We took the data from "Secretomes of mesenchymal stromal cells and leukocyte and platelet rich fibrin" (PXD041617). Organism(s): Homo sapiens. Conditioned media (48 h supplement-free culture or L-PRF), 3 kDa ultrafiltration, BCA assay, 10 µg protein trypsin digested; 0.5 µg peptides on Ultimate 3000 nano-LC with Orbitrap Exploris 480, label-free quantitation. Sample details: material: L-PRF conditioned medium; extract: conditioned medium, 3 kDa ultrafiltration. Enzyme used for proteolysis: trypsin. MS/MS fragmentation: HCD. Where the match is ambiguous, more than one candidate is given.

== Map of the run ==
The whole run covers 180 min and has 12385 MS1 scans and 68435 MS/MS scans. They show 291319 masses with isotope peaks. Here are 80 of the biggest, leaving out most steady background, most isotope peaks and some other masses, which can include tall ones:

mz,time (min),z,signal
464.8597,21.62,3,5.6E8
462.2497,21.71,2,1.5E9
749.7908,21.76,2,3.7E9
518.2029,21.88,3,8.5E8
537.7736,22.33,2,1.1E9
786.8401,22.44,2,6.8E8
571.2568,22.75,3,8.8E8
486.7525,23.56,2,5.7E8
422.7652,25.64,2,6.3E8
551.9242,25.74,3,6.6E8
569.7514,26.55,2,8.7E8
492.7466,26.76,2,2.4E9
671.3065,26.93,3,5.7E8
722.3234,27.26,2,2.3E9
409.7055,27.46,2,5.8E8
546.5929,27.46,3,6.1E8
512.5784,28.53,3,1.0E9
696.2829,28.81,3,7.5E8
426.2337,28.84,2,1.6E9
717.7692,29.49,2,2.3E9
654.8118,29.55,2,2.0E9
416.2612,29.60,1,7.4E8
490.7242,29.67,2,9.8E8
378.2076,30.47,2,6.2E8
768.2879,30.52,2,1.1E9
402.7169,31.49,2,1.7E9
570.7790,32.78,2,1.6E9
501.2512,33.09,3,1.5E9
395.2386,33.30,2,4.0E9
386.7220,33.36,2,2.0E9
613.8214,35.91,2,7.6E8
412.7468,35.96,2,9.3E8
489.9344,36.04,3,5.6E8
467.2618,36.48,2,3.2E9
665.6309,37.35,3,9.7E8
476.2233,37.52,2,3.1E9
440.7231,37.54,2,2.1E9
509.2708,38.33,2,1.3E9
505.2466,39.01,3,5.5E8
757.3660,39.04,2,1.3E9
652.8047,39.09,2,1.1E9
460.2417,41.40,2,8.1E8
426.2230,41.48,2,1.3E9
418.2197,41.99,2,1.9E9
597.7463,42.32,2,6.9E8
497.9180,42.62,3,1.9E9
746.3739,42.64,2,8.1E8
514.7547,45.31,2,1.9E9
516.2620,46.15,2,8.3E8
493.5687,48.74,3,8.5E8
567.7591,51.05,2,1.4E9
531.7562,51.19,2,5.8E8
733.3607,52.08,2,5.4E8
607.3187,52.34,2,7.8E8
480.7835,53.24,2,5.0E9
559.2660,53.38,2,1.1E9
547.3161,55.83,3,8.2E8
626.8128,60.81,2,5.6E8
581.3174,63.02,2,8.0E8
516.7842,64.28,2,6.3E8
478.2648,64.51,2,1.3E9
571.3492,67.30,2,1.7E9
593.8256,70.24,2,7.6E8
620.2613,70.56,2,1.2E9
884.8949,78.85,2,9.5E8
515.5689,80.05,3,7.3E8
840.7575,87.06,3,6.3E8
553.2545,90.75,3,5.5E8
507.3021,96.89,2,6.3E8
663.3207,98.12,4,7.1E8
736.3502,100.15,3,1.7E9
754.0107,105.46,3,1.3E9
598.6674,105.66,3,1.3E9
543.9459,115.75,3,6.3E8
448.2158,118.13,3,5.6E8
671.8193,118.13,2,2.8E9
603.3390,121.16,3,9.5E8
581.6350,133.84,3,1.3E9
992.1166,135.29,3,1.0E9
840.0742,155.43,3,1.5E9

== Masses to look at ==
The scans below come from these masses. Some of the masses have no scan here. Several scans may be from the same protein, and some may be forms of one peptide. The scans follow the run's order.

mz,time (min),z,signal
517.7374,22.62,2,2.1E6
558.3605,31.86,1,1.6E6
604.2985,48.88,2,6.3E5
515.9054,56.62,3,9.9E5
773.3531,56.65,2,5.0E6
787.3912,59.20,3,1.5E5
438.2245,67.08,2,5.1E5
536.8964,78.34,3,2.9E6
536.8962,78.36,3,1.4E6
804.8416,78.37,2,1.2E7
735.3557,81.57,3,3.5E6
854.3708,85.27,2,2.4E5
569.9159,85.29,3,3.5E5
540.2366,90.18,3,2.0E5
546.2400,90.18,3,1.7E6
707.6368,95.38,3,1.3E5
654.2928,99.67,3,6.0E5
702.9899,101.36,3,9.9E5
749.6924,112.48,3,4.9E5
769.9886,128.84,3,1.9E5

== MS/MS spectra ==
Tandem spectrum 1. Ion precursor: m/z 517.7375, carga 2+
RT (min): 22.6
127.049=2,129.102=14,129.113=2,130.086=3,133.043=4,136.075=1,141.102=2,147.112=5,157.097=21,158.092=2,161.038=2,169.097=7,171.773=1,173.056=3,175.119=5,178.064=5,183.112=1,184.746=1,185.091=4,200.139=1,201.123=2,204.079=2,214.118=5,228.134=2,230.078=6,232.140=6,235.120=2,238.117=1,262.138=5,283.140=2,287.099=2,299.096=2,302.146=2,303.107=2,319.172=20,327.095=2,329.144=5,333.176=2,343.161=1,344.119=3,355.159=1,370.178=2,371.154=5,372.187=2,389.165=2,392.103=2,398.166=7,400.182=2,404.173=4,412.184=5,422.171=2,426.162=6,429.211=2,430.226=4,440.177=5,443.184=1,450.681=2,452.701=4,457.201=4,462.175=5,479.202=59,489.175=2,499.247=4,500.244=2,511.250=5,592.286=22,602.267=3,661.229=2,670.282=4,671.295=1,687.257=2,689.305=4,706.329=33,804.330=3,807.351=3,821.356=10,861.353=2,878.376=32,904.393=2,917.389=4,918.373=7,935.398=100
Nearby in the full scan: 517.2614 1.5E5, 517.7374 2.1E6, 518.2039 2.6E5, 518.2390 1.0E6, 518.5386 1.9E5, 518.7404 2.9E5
Best match: VGGDNLC[Carbamidomethyl]SGR (0.99)
Protein: CD5 antigen-like (CD5L, O43866)
Assignments: y1+ +R at 175.119, y2+ +G at 232.140, y3+ +S at 319.172, y4+ +C[Carbamidomethyl] at 479.202, y5+ +L at 592.286, y6+ +N at 706.329, y7+ +D at 821.356, y8+ +G at 878.376, y9+ +G at 935.398, b2+ +VG at 157.097, b3+ +G at 214.118, b4+ +D at 329.144, b5+ +N at 443.184, y1-NH3+ at 158.092, y3-NH3+ at 302.146, y4-NH3+ at 462.175, y6-NH3+ at 689.305, y7-NH3+ at 804.330, y8-NH3+ at 861.353, y9-H2O+ at 917.389, y9-NH3+ at 918.373, b5-NH3+ at 426.162, a2+ at 129.102, GD internal at 173.056, NL-CO internal at 200.139, NL internal at 228.134, DN internal at 230.078, GDN internal at 287.099, DNL internal at 343.161, GGDN internal at 344.119, GDNL internal at 400.182, immonium R at 129.113, immonium C(cam) at 133.043

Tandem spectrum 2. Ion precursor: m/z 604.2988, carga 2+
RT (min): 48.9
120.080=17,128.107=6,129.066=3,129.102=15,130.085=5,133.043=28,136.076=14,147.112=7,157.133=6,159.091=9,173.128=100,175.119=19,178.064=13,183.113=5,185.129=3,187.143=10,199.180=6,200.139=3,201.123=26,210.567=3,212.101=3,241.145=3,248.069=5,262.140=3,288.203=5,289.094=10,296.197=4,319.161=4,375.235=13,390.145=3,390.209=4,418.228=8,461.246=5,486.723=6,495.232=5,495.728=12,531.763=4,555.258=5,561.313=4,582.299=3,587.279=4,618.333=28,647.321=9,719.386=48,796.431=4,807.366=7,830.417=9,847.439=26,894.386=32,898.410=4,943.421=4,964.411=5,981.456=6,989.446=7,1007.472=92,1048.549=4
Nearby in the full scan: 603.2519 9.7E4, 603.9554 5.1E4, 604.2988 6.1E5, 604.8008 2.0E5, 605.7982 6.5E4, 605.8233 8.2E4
Best match: TVC[Carbamidomethyl]QTGWSLR (0.99)
Protein: CD5 antigen-like (CD5L, O43866)
Assignments: y1+ +R at 175.119, y2+ +L at 288.203, y3+ +S at 375.235, y4+ +W at 561.313, y5+ +G at 618.333, y6+ +T at 719.386, y7+ +Q at 847.439, y8+ +C[Carbamidomethyl] at 1007.472, b2+ +TV at 201.123, y7-NH3+ at 830.417, y8-H2O++ at 495.232, y8-NH3++ at 495.728, b2-H2O+ at 183.113, a2+ at 173.128, C[Carbamidomethyl]Q internal at 289.094, C[Carbamidomethyl]QT internal at 390.145, immonium C(cam) at 133.043, immonium W at 159.091

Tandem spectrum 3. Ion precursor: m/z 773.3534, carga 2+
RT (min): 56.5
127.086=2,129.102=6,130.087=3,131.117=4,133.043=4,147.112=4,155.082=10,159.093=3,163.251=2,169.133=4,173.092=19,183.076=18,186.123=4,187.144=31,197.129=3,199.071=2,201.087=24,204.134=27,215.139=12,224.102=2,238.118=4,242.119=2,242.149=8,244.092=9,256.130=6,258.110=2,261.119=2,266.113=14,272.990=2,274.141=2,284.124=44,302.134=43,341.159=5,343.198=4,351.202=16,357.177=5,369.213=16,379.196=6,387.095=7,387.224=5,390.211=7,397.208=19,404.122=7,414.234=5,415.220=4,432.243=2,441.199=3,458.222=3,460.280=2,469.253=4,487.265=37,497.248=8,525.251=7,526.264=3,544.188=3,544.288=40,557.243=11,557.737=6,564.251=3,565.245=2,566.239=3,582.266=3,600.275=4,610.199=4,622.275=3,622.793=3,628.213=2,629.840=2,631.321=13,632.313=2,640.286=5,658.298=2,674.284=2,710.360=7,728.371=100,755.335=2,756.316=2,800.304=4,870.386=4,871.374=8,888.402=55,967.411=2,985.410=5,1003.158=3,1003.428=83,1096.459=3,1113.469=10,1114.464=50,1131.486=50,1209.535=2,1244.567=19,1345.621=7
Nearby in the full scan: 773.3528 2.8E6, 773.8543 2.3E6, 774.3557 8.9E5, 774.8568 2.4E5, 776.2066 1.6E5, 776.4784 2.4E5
Best match: EATLQDC[Carbamidomethyl]PSGPWGK (0.99)
Protein: CD5 antigen-like (CD5L, O43866)
Assignments: y1+ +K at 147.112, y2+ +G at 204.134, y3+ +W at 390.211, y4+ +P at 487.265, y5+ +G at 544.288, y6+ +S at 631.321, y7+ +P at 728.371, y8+ +C[Carbamidomethyl] at 888.402, y9+ +D at 1003.428, y10+ +Q at 1131.486, y11+ +L at 1244.567, y11++ at 622.793, y12+ +T at 1345.621, b2+ +EA at 201.087, b3+ +T at 302.134, b4+ +L at 415.220, b6+ +QD at 658.298, y1-H2O+ at 129.102, y1-NH3+ at 130.087, y2-H2O+ at 186.123, y4-H2O+ at 469.253, y7-H2O+ at 710.360, y8-H2O+ at 870.386, y8-NH3+ at 871.374, y10-H2O+ at 1113.469, y10-NH3+ at 1114.464, y10-H2O++ at 557.243, y10-NH3++ at 557.737, b2-H2O+ at 183.076, b3-H2O+ at 284.124, b4-H2O+ at 397.208, b6-H2O+ at 640.286, a2+ at 173.092, a3+ at 274.141, a4+ at 387.224, GP-CO internal at 127.086, GP internal at 155.082, TL-CO internal at 187.144, TL-H2O internal at 197.129, TL internal at 215.139, LQ internal at 242.149, QD internal at 244.092, GPW internal at 341.159, TLQ internal at 343.198, LQD internal at 357.177, QDC[Carbamidomethyl] internal at 404.122, ATLQ internal at 414.234, TLQD internal at 458.222, PSGPWG internal at 582.266, immonium C(cam) at 133.043, immonium W at 159.093

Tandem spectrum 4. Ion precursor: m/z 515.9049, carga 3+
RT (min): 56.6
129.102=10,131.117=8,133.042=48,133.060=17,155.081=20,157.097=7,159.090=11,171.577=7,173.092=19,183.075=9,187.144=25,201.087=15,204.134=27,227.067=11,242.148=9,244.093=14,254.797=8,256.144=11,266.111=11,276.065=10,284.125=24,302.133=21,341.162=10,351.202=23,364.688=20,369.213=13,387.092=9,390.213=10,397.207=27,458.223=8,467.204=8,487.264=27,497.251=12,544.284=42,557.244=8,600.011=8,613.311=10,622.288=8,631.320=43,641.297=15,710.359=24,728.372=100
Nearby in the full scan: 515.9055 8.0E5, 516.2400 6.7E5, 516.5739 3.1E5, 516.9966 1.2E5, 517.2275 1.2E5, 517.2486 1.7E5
The same neutral mass as scan 3, in a different charge state and at about the same time. Shared peaks include that scan's b2+, b3+, y2+, y3+, y4+, y5+, y6+ and y7+.
Best match: EATLQDC[Carbamidomethyl]PSGPWGK (0.99)
Protein: CD5 antigen-like (CD5L, O43866)
Assignments: y2+ +GK at 204.134, y3+ +W at 390.213, y4+ +P at 487.264, y5+ +G at 544.284, y6+ +S at 631.320, y7+ +P at 728.372, y7++ at 364.688, b2+ +EA at 201.087, b3+ +T at 302.133, y1-H2O+ at 129.102, y6-H2O+ at 613.311, y7-H2O+ at 710.359, y10-H2O++ at 557.244, b2-H2O+ at 183.075, b3-H2O+ at 284.125, b4-H2O+ at 397.207, a2+ at 173.092, GP internal at 155.081, LQ internal at 242.148, QD internal at 244.093, DC[Carbamidomethyl] internal at 276.065, GPW internal at 341.162, TLQD internal at 458.223, immonium C(cam) at 133.042, immonium W at 159.090

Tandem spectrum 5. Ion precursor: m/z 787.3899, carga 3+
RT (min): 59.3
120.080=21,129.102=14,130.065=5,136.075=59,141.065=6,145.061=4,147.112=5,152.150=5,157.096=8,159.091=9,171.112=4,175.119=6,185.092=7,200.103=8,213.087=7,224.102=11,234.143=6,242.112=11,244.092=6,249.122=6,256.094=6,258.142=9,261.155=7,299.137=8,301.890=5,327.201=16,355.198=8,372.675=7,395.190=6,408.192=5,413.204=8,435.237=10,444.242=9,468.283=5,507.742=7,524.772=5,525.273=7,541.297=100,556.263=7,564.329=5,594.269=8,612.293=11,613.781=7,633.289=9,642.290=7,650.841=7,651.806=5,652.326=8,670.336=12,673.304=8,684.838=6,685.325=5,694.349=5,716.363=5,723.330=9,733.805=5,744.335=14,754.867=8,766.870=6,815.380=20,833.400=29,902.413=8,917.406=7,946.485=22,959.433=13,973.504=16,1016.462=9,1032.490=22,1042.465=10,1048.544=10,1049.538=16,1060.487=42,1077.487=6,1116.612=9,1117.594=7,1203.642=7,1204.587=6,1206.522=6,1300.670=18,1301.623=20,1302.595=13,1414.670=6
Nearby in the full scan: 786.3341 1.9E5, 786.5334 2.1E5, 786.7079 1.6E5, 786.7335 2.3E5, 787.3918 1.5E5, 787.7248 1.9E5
Best match: RELGC[Carbamidomethyl]GAASGTPSGILYEPPAEK (0.99)
Protein: CD5 antigen-like (CD5L, O43866)
Assignments: y1+ +K at 147.112, y4+ +PAE at 444.242, y5+ +P at 541.297, y6+ +E at 670.336, y7+ +Y at 833.400, y8+ +L at 946.485, y12+ at 1300.670, y12++ at 650.841, b6+ at 673.304, b7+ +A at 744.335, b7++ at 372.675, b8+ +A at 815.380, b8++ at 408.192, b9+ +S at 902.413, b10+ +G at 959.433, b11+ +T at 1060.487, b15+ at 1414.670, y1-H2O+ at 129.102, y2-H2O+ at 258.142, y6-H2O+ at 652.326, b11-H2O+ at 1042.465, b13-H2O++ at 613.781, b14-H2O++ at 642.290, a11+ at 1032.490, SG internal at 145.061, PS-CO internal at 157.096, LG internal at 171.112, PS internal at 185.092, GAA internal at 200.103, PSG-H2O internal at 224.102, PSG internal at 242.112, PSGI internal at 355.198, EPPA internal at 395.190, PSGIL internal at 468.283, immonium Y at 136.075

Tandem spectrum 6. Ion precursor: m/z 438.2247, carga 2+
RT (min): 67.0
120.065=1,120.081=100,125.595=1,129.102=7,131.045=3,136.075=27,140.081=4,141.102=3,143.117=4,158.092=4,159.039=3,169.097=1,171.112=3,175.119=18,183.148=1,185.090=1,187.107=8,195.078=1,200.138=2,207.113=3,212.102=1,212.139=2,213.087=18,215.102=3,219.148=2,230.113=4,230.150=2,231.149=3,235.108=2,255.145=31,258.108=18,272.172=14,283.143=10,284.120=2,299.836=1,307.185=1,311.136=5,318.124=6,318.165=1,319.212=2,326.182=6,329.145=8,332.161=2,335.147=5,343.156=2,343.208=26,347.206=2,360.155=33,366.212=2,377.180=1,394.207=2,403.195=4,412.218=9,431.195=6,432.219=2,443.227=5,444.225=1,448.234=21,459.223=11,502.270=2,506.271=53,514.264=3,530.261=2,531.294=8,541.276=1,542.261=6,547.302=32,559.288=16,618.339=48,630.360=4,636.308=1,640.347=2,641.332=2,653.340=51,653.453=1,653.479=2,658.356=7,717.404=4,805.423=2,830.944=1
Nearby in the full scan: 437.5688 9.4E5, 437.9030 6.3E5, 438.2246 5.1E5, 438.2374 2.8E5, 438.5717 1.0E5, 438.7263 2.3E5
Best match: [Carbamyl]-DVAVLC[Carbamidomethyl]R (0.85); else other (0.15)
Protein: CD5 antigen-like (CD5L, O43866)
Assignments: y1+ +R at 175.119, y2+ +C[Carbamidomethyl] at 335.147, y3+ +L at 448.234, y4+ +V at 547.302, y5+ +A at 618.339, y6+ +V at 717.404, b1+ +[Carbamyl]-D at 159.039, b2+ +V at 258.108, b3+ +A at 329.145, y1-NH3+ at 158.092, y2-NH3+ at 318.124, b3-H2O+ at 311.136, a1+ at 131.045, a2+ at 230.113, AVLC[Carbamidomethyl] internal at 444.225

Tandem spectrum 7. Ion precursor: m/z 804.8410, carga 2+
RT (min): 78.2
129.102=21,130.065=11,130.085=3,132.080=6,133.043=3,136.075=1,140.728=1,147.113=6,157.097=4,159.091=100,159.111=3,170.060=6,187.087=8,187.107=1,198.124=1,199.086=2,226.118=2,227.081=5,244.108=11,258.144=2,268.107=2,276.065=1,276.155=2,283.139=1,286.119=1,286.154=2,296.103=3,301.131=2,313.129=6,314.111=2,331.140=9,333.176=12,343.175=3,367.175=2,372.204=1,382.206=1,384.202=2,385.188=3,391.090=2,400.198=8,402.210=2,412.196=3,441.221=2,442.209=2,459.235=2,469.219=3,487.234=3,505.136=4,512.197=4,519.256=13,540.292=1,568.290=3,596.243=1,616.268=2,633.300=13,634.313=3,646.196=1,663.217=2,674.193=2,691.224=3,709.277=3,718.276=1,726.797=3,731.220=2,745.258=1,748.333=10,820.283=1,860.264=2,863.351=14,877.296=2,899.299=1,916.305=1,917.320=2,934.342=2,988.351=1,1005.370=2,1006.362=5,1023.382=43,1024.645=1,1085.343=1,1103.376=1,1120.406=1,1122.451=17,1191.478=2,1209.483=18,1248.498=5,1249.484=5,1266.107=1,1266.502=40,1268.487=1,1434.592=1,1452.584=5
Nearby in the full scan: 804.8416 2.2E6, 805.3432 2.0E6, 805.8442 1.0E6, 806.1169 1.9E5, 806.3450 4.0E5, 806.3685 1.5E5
Best match: GVWGSVC[Carbamidomethyl]DDNWGEK (0.99)
Protein: CD5 antigen-like (CD5L, O43866)
Assignments: y1+ +K at 147.113, y2+ +E at 276.155, y3+ +G at 333.176, y4+ +W at 519.256, y5+ +N at 633.300, y7+ +DD at 863.351, y8+ +C[Carbamidomethyl] at 1023.382, y8++ at 512.197, y9+ +V at 1122.451, y10+ +S at 1209.483, y11+ +G at 1266.502, y12+ +W at 1452.584, y12++ at 726.797, b2+ +GV at 157.097, b3+ +W at 343.175, b4+ +G at 400.198, b5+ +S at 487.234, y1-NH3+ at 130.085, y2-H2O+ at 258.144, y5-NH3+ at 616.268, y8-H2O+ at 1005.370, y8-NH3+ at 1006.362, y10-H2O+ at 1191.478, y10-H2O++ at 596.243, y11-H2O+ at 1248.498, y11-NH3+ at 1249.484, y12-NH3++ at 718.276, b5-H2O+ at 469.219, b6-H2O+ at 568.290, a2+ at 129.102, a4+ at 372.204, a5+ at 459.235, SV-CO internal at 159.111, SV internal at 187.107, WG internal at 244.108, C[Carbamidomethyl]D internal at 276.065, VW internal at 286.154, NW internal at 301.131, WGS-H2O internal at 313.129, WGS internal at 331.140, C[Carbamidomethyl]DD internal at 391.090, C[Carbamidomethyl]DDN internal at 505.136, immonium C(cam) at 133.043, immonium W at 159.091

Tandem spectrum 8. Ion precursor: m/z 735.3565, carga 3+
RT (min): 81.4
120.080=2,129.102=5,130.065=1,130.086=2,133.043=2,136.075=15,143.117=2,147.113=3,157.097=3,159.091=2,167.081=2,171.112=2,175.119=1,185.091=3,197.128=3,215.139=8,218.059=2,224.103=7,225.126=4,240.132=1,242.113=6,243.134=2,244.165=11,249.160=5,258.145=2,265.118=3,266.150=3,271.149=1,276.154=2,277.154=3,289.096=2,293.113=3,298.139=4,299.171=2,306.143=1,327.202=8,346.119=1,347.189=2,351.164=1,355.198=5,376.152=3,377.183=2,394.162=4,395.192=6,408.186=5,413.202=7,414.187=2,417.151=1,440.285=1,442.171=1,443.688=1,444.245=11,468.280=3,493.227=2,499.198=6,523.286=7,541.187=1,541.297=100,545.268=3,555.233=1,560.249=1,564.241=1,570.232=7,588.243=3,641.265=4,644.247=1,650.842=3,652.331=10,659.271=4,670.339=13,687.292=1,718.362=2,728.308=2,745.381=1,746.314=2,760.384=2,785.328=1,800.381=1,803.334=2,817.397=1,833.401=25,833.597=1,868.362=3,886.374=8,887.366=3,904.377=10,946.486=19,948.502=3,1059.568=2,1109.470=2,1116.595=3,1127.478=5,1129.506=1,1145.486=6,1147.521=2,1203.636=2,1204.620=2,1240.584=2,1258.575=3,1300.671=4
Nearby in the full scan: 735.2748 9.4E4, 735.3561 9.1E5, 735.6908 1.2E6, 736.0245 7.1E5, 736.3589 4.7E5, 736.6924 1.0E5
Relative to scan 5, this peptide measures about 156.10 Da lighter. Recurring here: that scan's y1+, y4+, y5+, y6+, y7+, y8+, y12+ and y12++. Moved by the same mass: that scan's b7+ to 588.243 (b6+ here), b9+ to 746.314 (b8+ here), b10+ to 803.334 (b9+ here), b11+ to 904.377 (b10+ here), b15+ to 1258.575 (b14+ here).
Best match: ELGC[Carbamidomethyl]GAASGTPSGILYEPPAEK (0.99)
Protein: CD5 antigen-like (CD5L, O43866)
Assignments: y1+ +K at 147.113, y2+ +E at 276.154, y3+ +A at 347.189, y4+ +P at 444.245, y5+ +P at 541.297, y5++ at 271.149, y6+ +E at 670.339, y7+ +Y at 833.401, y8+ +L at 946.486, y9+ +I at 1059.568, y10+ +G at 1116.595, y11+ +S at 1203.636, y12+ +P at 1300.671, y12++ at 650.842, b2+ +EL at 243.134, b6+ at 588.243, b8+ +AS at 746.314, b9+ +G at 803.334, b10+ +T at 904.377, b13+ +PSG at 1145.486, b14+ +I at 1258.575, y1-H2O+ at 129.102, y1-NH3+ at 130.086, y2-H2O+ at 258.145, y5-H2O+ at 523.286, y6-H2O+ at 652.331, b2-H2O+ at 225.126, b4-H2O+ at 442.171, b5-H2O+ at 499.198, b6-H2O+ at 570.232, b7-H2O+ at 641.265, b8-H2O+ at 728.308, b9-H2O+ at 785.328, b10-H2O+ at 886.374, b13-H2O+ at 1127.478, a2+ at 215.139, a6+ at 560.249, LG-CO internal at 143.117, PS-CO internal at 157.097, PS-H2O internal at 167.081, LG internal at 171.112, PS internal at 185.091, GC[Carbamidomethyl] internal at 218.059, PSG-H2O internal at 224.103, PSG internal at 242.113, LY-CO internal at 249.160, YE-CO internal at 265.118, PPA internal at 266.150, LY internal at 277.154, C[Carbamidomethyl]GA internal at 289.096, YE internal at 293.113, PAE internal at 298.139, GC[Carbamidomethyl]GA internal at 346.119, PSGI internal at 355.198, EPPA internal at 395.192, PSGIL internal at 468.280, immonium C(cam) at 133.043, immonium Y at 136.075

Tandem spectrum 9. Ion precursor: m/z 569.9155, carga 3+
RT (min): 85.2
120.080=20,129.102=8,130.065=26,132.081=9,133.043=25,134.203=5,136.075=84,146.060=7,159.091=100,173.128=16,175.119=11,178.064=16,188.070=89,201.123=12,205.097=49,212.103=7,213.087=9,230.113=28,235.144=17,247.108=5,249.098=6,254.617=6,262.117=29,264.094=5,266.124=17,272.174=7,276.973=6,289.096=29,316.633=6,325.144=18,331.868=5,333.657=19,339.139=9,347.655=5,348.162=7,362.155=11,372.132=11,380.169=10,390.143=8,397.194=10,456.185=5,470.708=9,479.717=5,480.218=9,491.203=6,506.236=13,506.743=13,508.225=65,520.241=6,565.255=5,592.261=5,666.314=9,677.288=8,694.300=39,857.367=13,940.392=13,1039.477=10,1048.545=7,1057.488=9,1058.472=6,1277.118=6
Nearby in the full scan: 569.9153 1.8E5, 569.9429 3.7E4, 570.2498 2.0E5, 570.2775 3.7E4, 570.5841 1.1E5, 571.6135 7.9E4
Best match: HQNQWYTVC[Carbamidomethyl]QTGW (0.99)
Protein: CD5 antigen-like (CD5L, O43866)
Assignments: y1+ +W at 205.097, y2+ +G at 262.117, b2+ +HQ at 266.124, b3+ +N at 380.169, b4+ +Q at 508.225, b4++ at 254.617, b5+ +W at 694.300, b5++ at 347.655, b6+ +Y at 857.367, b7++ +T at 479.717, b8+ +V at 1057.488, b2-NH3+ at 249.098, b3-H2O+ at 362.155, b4-NH3+ at 491.203, b5-NH3+ at 677.288, b5-NH3++ at 339.139, b7-H2O+ at 940.392, b7-H2O++ at 470.708, b8-H2O+ at 1039.477, b8-H2O++ at 520.241, a5+ at 666.314, TV-CO internal at 173.128, TV internal at 201.123, QT-H2O internal at 212.103, QT internal at 230.113, C[Carbamidomethyl]Q internal at 289.096, C[Carbamidomethyl]QT-H2O internal at 372.132, C[Carbamidomethyl]QT internal at 390.143, immonium C(cam) at 133.043, immonium Y at 136.075, immonium W at 159.091

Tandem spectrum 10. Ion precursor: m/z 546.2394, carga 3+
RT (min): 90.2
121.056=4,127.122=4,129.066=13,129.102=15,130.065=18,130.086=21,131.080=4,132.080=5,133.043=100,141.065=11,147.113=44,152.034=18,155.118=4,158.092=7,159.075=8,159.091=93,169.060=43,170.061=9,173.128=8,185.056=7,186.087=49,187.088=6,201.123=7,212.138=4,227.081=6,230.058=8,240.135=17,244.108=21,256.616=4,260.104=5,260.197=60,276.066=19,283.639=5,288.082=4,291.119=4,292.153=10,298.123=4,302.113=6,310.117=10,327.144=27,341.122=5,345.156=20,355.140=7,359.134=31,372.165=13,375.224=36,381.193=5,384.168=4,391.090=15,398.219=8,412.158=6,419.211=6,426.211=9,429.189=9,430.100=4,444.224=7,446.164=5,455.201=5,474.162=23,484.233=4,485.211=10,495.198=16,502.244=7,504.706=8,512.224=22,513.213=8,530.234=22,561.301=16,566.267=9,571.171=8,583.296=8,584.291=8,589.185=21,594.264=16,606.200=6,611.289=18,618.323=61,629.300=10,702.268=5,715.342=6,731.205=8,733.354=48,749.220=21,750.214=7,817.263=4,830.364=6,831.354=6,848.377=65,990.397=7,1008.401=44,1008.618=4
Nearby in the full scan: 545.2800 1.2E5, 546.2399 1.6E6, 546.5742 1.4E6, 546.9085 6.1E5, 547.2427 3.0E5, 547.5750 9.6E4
Best match: GQWGTVC[Carbamidomethyl]DDGWDIK (0.99)
Protein: CD5 antigen-like (CD5L, O43866)
Assignments: y1+ +K at 147.113, y2+ +I at 260.197, y3+ +D at 375.224, y4+ +W at 561.301, y5+ +G at 618.323, y6+ +D at 733.354, y7+ +D at 848.377, y8+ +C[Carbamidomethyl] at 1008.401, y8++ at 504.706, b2+ +GQ at 186.087, b3+ +W at 372.165, b4+ +G at 429.189, b5+ +T at 530.234, b6+ +V at 629.300, y1-H2O+ at 129.102, y1-NH3+ at 130.086, y6-H2O+ at 715.342, y7-H2O+ at 830.364, y7-NH3+ at 831.354, y8-H2O+ at 990.397, b2-NH3+ at 169.060, b3-NH3+ at 355.140, b4-NH3+ at 412.158, b5-H2O+ at 512.224, b5-NH3+ at 513.213, b6-H2O+ at 611.289, a2+ at 158.092, GT-CO internal at 131.080, GT-H2O internal at 141.065, GT internal at 159.075, TV-CO internal at 173.128, TV internal at 201.123, WG internal at 244.108, VC[Carbamidomethyl] internal at 260.104, C[Carbamidomethyl]D internal at 276.066, DDG internal at 288.082, WD internal at 302.113, WGT-H2O internal at 327.144, WGT internal at 345.156, DGW internal at 359.134, C[Carbamidomethyl]DD internal at 391.090, WGTV internal at 444.224, DDGW internal at 474.162, immonium C(cam) at 133.043, immonium W at 159.091, b2+ M+1 at 187.088

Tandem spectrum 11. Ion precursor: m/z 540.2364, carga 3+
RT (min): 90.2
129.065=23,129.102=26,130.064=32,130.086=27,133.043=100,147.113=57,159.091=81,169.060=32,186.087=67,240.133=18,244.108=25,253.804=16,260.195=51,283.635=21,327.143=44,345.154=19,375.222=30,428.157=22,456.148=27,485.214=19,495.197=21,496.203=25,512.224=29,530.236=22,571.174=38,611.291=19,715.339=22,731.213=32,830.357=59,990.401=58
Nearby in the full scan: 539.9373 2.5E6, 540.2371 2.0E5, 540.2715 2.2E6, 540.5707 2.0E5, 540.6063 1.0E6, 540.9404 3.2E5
Compared with scan 10, the neutral mass is about 18.01 Da lighter. The peaks in common include that scan's b2+, b5+, y1+, y2+ and y3+. Moved by the same mass: scan 10's y6+ to 715.339, y7+ to 830.357, y8+ to 990.401.
Best match: GQWGTVC[Carbamidomethyl]DD[Dehydrated]GWDIK (0.75); else GQWGTVC[Carbamidomethyl]D[Dehydrated]DGWDIK (0.05); else other (0.20)
Too few site-determining ions to place the modification firmly.
Protein: CD5 antigen-like (CD5L, O43866), if the peptide is right
Assignments, taking the likeliest candidate: y1+ +K at 147.113, y2+ +I at 260.195, y3+ +D at 375.222, y6+ +D[Dehydrated]GW at 715.339, y7+ +D at 830.357, y8+ +C[Carbamidomethyl] at 990.401, b2+ +GQ at 186.087, b5+ +WGT at 530.236, y1-H2O+ at 129.102, y1-NH3+ at 130.086, b2-NH3+ at 169.060, b5-H2O+ at 512.224, b6-H2O+ at 611.291, WG internal at 244.108, WGT-H2O internal at 327.143, WGT internal at 345.154, DD[Dehydrated]GW internal at 456.148, immonium C(cam) at 133.043, immonium W at 159.091

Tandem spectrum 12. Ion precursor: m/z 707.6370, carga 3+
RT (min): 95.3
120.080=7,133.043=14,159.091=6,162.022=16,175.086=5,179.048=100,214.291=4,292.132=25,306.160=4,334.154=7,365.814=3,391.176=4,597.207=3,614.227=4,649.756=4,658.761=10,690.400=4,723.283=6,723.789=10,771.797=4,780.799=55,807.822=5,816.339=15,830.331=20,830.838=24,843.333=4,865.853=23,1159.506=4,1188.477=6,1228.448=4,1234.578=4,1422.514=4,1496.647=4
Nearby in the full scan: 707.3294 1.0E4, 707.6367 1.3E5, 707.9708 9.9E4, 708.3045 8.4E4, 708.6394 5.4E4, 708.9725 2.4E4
Best match: FWGFHDC[Carbamidomethyl]THQEDVAVIC[Carbamidomethyl] (0.99)
Protein: CD5 antigen-like (CD5L, O43866)
Assignments: y1+ +C[Carbamidomethyl] at 179.048, y2+ +I at 292.132, b2+ +FW at 334.154, b3+ +G at 391.176, b9+ at 1188.477, b10++ +Q at 658.761, b11++ +E at 723.283, b12++ +D at 780.799, b13++ +V at 830.331, b14++ +A at 865.853, b10-H2O++ at 649.756, b12-H2O++ at 771.797, a2+ at 306.160, immonium F at 120.080, immonium C(cam) at 133.043, immonium W at 159.091, b13++ M+1 at 830.838

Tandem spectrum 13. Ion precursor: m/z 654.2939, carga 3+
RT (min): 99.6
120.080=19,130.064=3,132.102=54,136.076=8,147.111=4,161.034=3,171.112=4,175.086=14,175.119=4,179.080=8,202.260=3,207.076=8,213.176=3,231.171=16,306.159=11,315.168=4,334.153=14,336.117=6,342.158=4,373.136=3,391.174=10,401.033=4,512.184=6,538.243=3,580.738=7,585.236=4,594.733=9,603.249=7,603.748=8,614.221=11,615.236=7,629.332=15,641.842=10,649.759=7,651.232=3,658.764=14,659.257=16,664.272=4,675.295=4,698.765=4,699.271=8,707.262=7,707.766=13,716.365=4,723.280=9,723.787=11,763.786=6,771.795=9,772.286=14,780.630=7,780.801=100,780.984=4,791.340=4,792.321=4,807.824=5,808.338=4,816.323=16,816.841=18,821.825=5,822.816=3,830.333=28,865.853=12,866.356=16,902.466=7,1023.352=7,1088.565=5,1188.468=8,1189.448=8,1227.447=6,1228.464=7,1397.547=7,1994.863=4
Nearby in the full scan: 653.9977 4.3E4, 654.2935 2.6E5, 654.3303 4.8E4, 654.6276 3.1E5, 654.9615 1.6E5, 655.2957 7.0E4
Relative to scan 12, the neutral mass is about 160.03 Da lighter. Recurring here: scan 12's b2+, b3+, b9+, b10++, b11++, b12++, b13++ and b14++. Moved by the same mass: scan 12's y2+ to 132.102 (y1+ here).
Best match: FWGFHDC[Carbamidomethyl]THQEDVAVI (0.99)
Protein: CD5 antigen-like (CD5L, O43866)
Assignments: y1+ +I at 132.102, y2+ +V at 231.171, b2+ +FW at 334.153, b3+ +G at 391.174, b4+ +F at 538.243, b5+ +H at 675.295, b9+ at 1188.468, b9++ at 594.733, b10++ +Q at 658.764, b11++ +E at 723.280, b12++ +D at 780.801, b13++ +V at 830.333, b14++ +A at 865.853, b10-H2O++ at 649.759, b12-H2O++ at 771.795, b12-NH3++ at 772.286, b13-NH3++ at 821.825, a2+ at 306.159, VA internal at 171.112, QED internal at 373.136, immonium F at 120.080, b11++ M+1 at 723.787, b14++ M+1 at 866.356

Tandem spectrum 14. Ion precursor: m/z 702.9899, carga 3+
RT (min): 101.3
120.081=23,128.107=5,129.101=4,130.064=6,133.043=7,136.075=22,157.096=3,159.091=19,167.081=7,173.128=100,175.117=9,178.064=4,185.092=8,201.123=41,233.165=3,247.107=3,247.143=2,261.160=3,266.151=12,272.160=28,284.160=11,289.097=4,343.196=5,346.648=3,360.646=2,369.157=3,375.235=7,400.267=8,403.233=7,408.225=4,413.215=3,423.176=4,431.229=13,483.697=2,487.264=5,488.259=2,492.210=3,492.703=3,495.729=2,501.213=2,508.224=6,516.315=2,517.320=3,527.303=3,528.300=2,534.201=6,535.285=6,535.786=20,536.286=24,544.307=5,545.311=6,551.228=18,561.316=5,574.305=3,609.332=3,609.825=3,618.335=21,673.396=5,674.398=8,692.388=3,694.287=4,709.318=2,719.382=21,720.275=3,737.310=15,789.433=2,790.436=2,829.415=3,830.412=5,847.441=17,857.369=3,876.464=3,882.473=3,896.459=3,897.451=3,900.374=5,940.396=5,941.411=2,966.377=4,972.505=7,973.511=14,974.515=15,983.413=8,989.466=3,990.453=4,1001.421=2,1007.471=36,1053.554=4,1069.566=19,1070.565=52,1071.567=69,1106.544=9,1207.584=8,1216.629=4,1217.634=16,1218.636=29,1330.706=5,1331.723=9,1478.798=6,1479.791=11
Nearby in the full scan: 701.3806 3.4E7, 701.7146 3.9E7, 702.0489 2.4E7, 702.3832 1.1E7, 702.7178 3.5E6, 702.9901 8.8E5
Against scan 2, the neutral mass is about 899.36 Da heavier. The peaks in common include that scan's y1+, y3+, y4+, y5+, y6+, y7+ and y8+.
Best match: [Carbamyl]-HQNQWYTVC[Carbamidomethyl]QTGWSLR (0.85); else other (0.15)
Protein: CD5 antigen-like (CD5L, O43866)
Assignments: y1+ +R at 175.117, y3+ +SL at 375.235, y4+ +W at 561.316, y5+ +G at 618.335, y6+ +T at 719.382, y7+ +Q at 847.441, y8+ +C[Carbamidomethyl] at 1007.471, y9+ +V at 1106.544, y10+ +T at 1207.584, b3+ +[Carbamyl]-HQN at 423.176, b4+ +Q at 551.228, b5+ +W at 737.310, b5++ at 369.157, b6+ +Y at 900.374, b7+ +T at 1001.421, b7++ at 501.213, y7-NH3+ at 830.412, y8-H2O+ at 989.466, y8-NH3+ at 990.453, y8-NH3++ at 495.729, b4-NH3+ at 534.201, b5-NH3++ at 360.646, b7-H2O+ at 983.413, b7-H2O++ at 492.210, b7-NH3++ at 492.703, a5+ at 709.318, immonium C(cam) at 133.043, immonium Y at 136.075, immonium W at 159.091

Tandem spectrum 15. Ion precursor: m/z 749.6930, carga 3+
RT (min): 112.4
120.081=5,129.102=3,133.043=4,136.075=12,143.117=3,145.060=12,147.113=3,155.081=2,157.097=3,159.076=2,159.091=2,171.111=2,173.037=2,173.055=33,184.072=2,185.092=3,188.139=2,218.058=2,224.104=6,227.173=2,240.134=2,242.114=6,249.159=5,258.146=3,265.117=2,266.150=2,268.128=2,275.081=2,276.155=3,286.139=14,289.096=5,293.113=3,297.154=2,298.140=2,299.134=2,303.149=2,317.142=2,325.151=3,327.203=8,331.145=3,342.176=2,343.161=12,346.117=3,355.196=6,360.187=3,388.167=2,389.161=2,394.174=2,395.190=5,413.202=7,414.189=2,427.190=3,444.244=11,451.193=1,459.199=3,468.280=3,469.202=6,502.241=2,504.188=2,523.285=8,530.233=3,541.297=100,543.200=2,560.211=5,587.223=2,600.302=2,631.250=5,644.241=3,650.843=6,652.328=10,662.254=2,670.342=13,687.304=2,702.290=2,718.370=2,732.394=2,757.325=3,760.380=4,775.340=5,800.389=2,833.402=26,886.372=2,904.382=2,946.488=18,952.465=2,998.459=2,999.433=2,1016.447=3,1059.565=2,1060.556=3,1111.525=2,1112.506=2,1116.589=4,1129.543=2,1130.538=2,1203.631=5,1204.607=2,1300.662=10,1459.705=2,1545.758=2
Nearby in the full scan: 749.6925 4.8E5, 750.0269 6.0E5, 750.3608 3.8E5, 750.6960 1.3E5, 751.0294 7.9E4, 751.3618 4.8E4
Compared with scan 8, this peptide measures about 43.01 Da heavier. Shared peaks include scan 8's y6+, y7+, y8+, y9+, y10+, y11+, y12+ and y12++. Shifted by that mass: scan 8's b2+ to 286.139, b6+ to 631.250.
Best match: [Carbamyl]-ELGC[Carbamidomethyl]GAASGTPSGILYEPPAEK (0.90)
Protein: CD5 antigen-like (CD5L, O43866)
Assignments: y1+ +K at 147.113, y2+ +E at 276.155, y4+ +PA at 444.244, y5+ +P at 541.297, y6+ +E at 670.342, y7+ +Y at 833.402, y8+ +L at 946.488, y9+ +I at 1059.565, y10+ +G at 1116.589, y11+ +S at 1203.631, y12+ +P at 1300.662, y12++ at 650.843, y15+ +SGT at 1545.758, b1+ +[Carbamyl]-E at 173.055, b2+ +L at 286.139, b3+ +G at 343.161, b5+ +C[Carbamidomethyl]G at 560.211, b6+ +A at 631.250, b7+ +A at 702.290, y1-H2O+ at 129.102, y5-H2O+ at 523.285, y6-H2O+ at 652.328, y16-NH3++ at 800.389, b2-H2O+ at 268.128, b3-H2O+ at 325.151, a1+ at 145.060, a2+ at 258.146, LG-CO internal at 143.117, PS-CO internal at 157.097, AS internal at 159.076, LG internal at 171.111, PS internal at 185.092, GC[Carbamidomethyl] internal at 218.058, PSG-H2O internal at 224.104, IL internal at 227.173, PSG internal at 242.114, YE-CO internal at 265.117, PPA internal at 266.150, GC[Carbamidomethyl]G internal at 275.081, C[Carbamidomethyl]GA internal at 289.096, YE internal at 293.113, PAE internal at 298.140, LGC[Carbamidomethyl] internal at 331.145, GC[Carbamidomethyl]GA internal at 346.117, PSGI internal at 355.196, EPPA internal at 395.190, PSGIL internal at 468.280, immonium C(cam) at 133.043, immonium Y at 136.075

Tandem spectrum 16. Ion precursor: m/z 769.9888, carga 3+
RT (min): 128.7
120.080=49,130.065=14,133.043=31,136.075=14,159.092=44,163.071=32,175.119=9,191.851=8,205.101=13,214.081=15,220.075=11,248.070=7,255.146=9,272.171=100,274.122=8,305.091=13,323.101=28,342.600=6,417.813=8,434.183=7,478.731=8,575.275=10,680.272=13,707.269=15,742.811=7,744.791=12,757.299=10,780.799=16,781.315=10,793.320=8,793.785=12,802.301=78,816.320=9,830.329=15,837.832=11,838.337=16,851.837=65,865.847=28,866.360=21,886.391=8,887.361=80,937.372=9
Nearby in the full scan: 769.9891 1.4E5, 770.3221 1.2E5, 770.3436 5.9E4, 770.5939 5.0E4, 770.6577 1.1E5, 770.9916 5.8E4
Best match: [Carbamyl]-FWGFHDC[Carbamidomethyl]THQEDVAVIC[Carbamidomethyl]SG (0.35); else other (0.65)
Protein: CD5 antigen-like (CD5L, O43866), if the peptide is right
Assignments: y2+ +SG at 163.071, y3+ +C[Carbamidomethyl] at 323.101, b3+ +[Carbamyl]-FWG at 434.183, b10++ at 680.272, b11++ +E at 744.791, b12++ +D at 802.301, b13++ +V at 851.837, b14++ +A at 887.361, y3-H2O+ at 305.091, b12-NH3++ at 793.785, C[Carbamidomethyl]S-CO internal at 220.075, C[Carbamidomethyl]S internal at 248.070, IC[Carbamidomethyl] internal at 274.122, immonium F at 120.080, immonium C(cam) at 133.043, immonium W at 159.092

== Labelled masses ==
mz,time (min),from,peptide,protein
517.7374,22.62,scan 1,VGGDNLC[Carbamidomethyl]SGR,CD5L
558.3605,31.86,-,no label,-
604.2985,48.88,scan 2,TVC[Carbamidomethyl]QTGWSLR,CD5L
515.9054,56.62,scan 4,EATLQDC[Carbamidomethyl]PSGPWGK,CD5L
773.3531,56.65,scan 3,EATLQDC[Carbamidomethyl]PSGPWGK,CD5L
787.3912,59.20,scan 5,RELGC[Carbamidomethyl]GAASGTPSGILYEPPAEK,CD5L
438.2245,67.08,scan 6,[Carbamyl]-DVAVLC[Carbamidomethyl]R,CD5L
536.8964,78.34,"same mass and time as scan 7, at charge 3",GVWGSVC[Carbamidomethyl]DDNWGEK,CD5L
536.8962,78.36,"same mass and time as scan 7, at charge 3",GVWGSVC[Carbamidomethyl]DDNWGEK,CD5L
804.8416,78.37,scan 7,GVWGSVC[Carbamidomethyl]DDNWGEK,CD5L
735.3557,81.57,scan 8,ELGC[Carbamidomethyl]GAASGTPSGILYEPPAEK,CD5L
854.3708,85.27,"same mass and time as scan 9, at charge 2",HQNQWYTVC[Carbamidomethyl]QTGW,CD5L
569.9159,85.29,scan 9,HQNQWYTVC[Carbamidomethyl]QTGW,CD5L
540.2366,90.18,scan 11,GQWGTVC[Carbamidomethyl]DD[Dehydrated]GWDIK (uncertain),"CD5L, if the peptide is right"
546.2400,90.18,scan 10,GQWGTVC[Carbamidomethyl]DDGWDIK,CD5L
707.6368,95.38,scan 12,FWGFHDC[Carbamidomethyl]THQEDVAVIC[Carbamidomethyl],CD5L
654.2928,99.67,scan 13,FWGFHDC[Carbamidomethyl]THQEDVAVI,CD5L
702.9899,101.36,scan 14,[Carbamyl]-HQNQWYTVC[Carbamidomethyl]QTGWSLR,CD5L
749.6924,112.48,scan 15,[Carbamyl]-ELGC[Carbamidomethyl]GAASGTPSGILYEPPAEK,CD5L
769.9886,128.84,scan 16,[Carbamyl]-FWGFHDC[Carbamidomethyl]THQEDVAVIC[Carbamidomethyl]SG (only a guess),"CD5L, if the peptide is right"

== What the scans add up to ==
- Scans 1, 2, 3, 4, 5, 6, 7, 8, 9, 10, 12, 13, 14 and 15: 12 peptides of CD5 antigen-like (CD5L, O43866). These scans cover residues 43-85, 155-170, 212-225, 247-256, 263-276 and 329-345 of its 347 residues. Scans 11 and 16 may belong here too.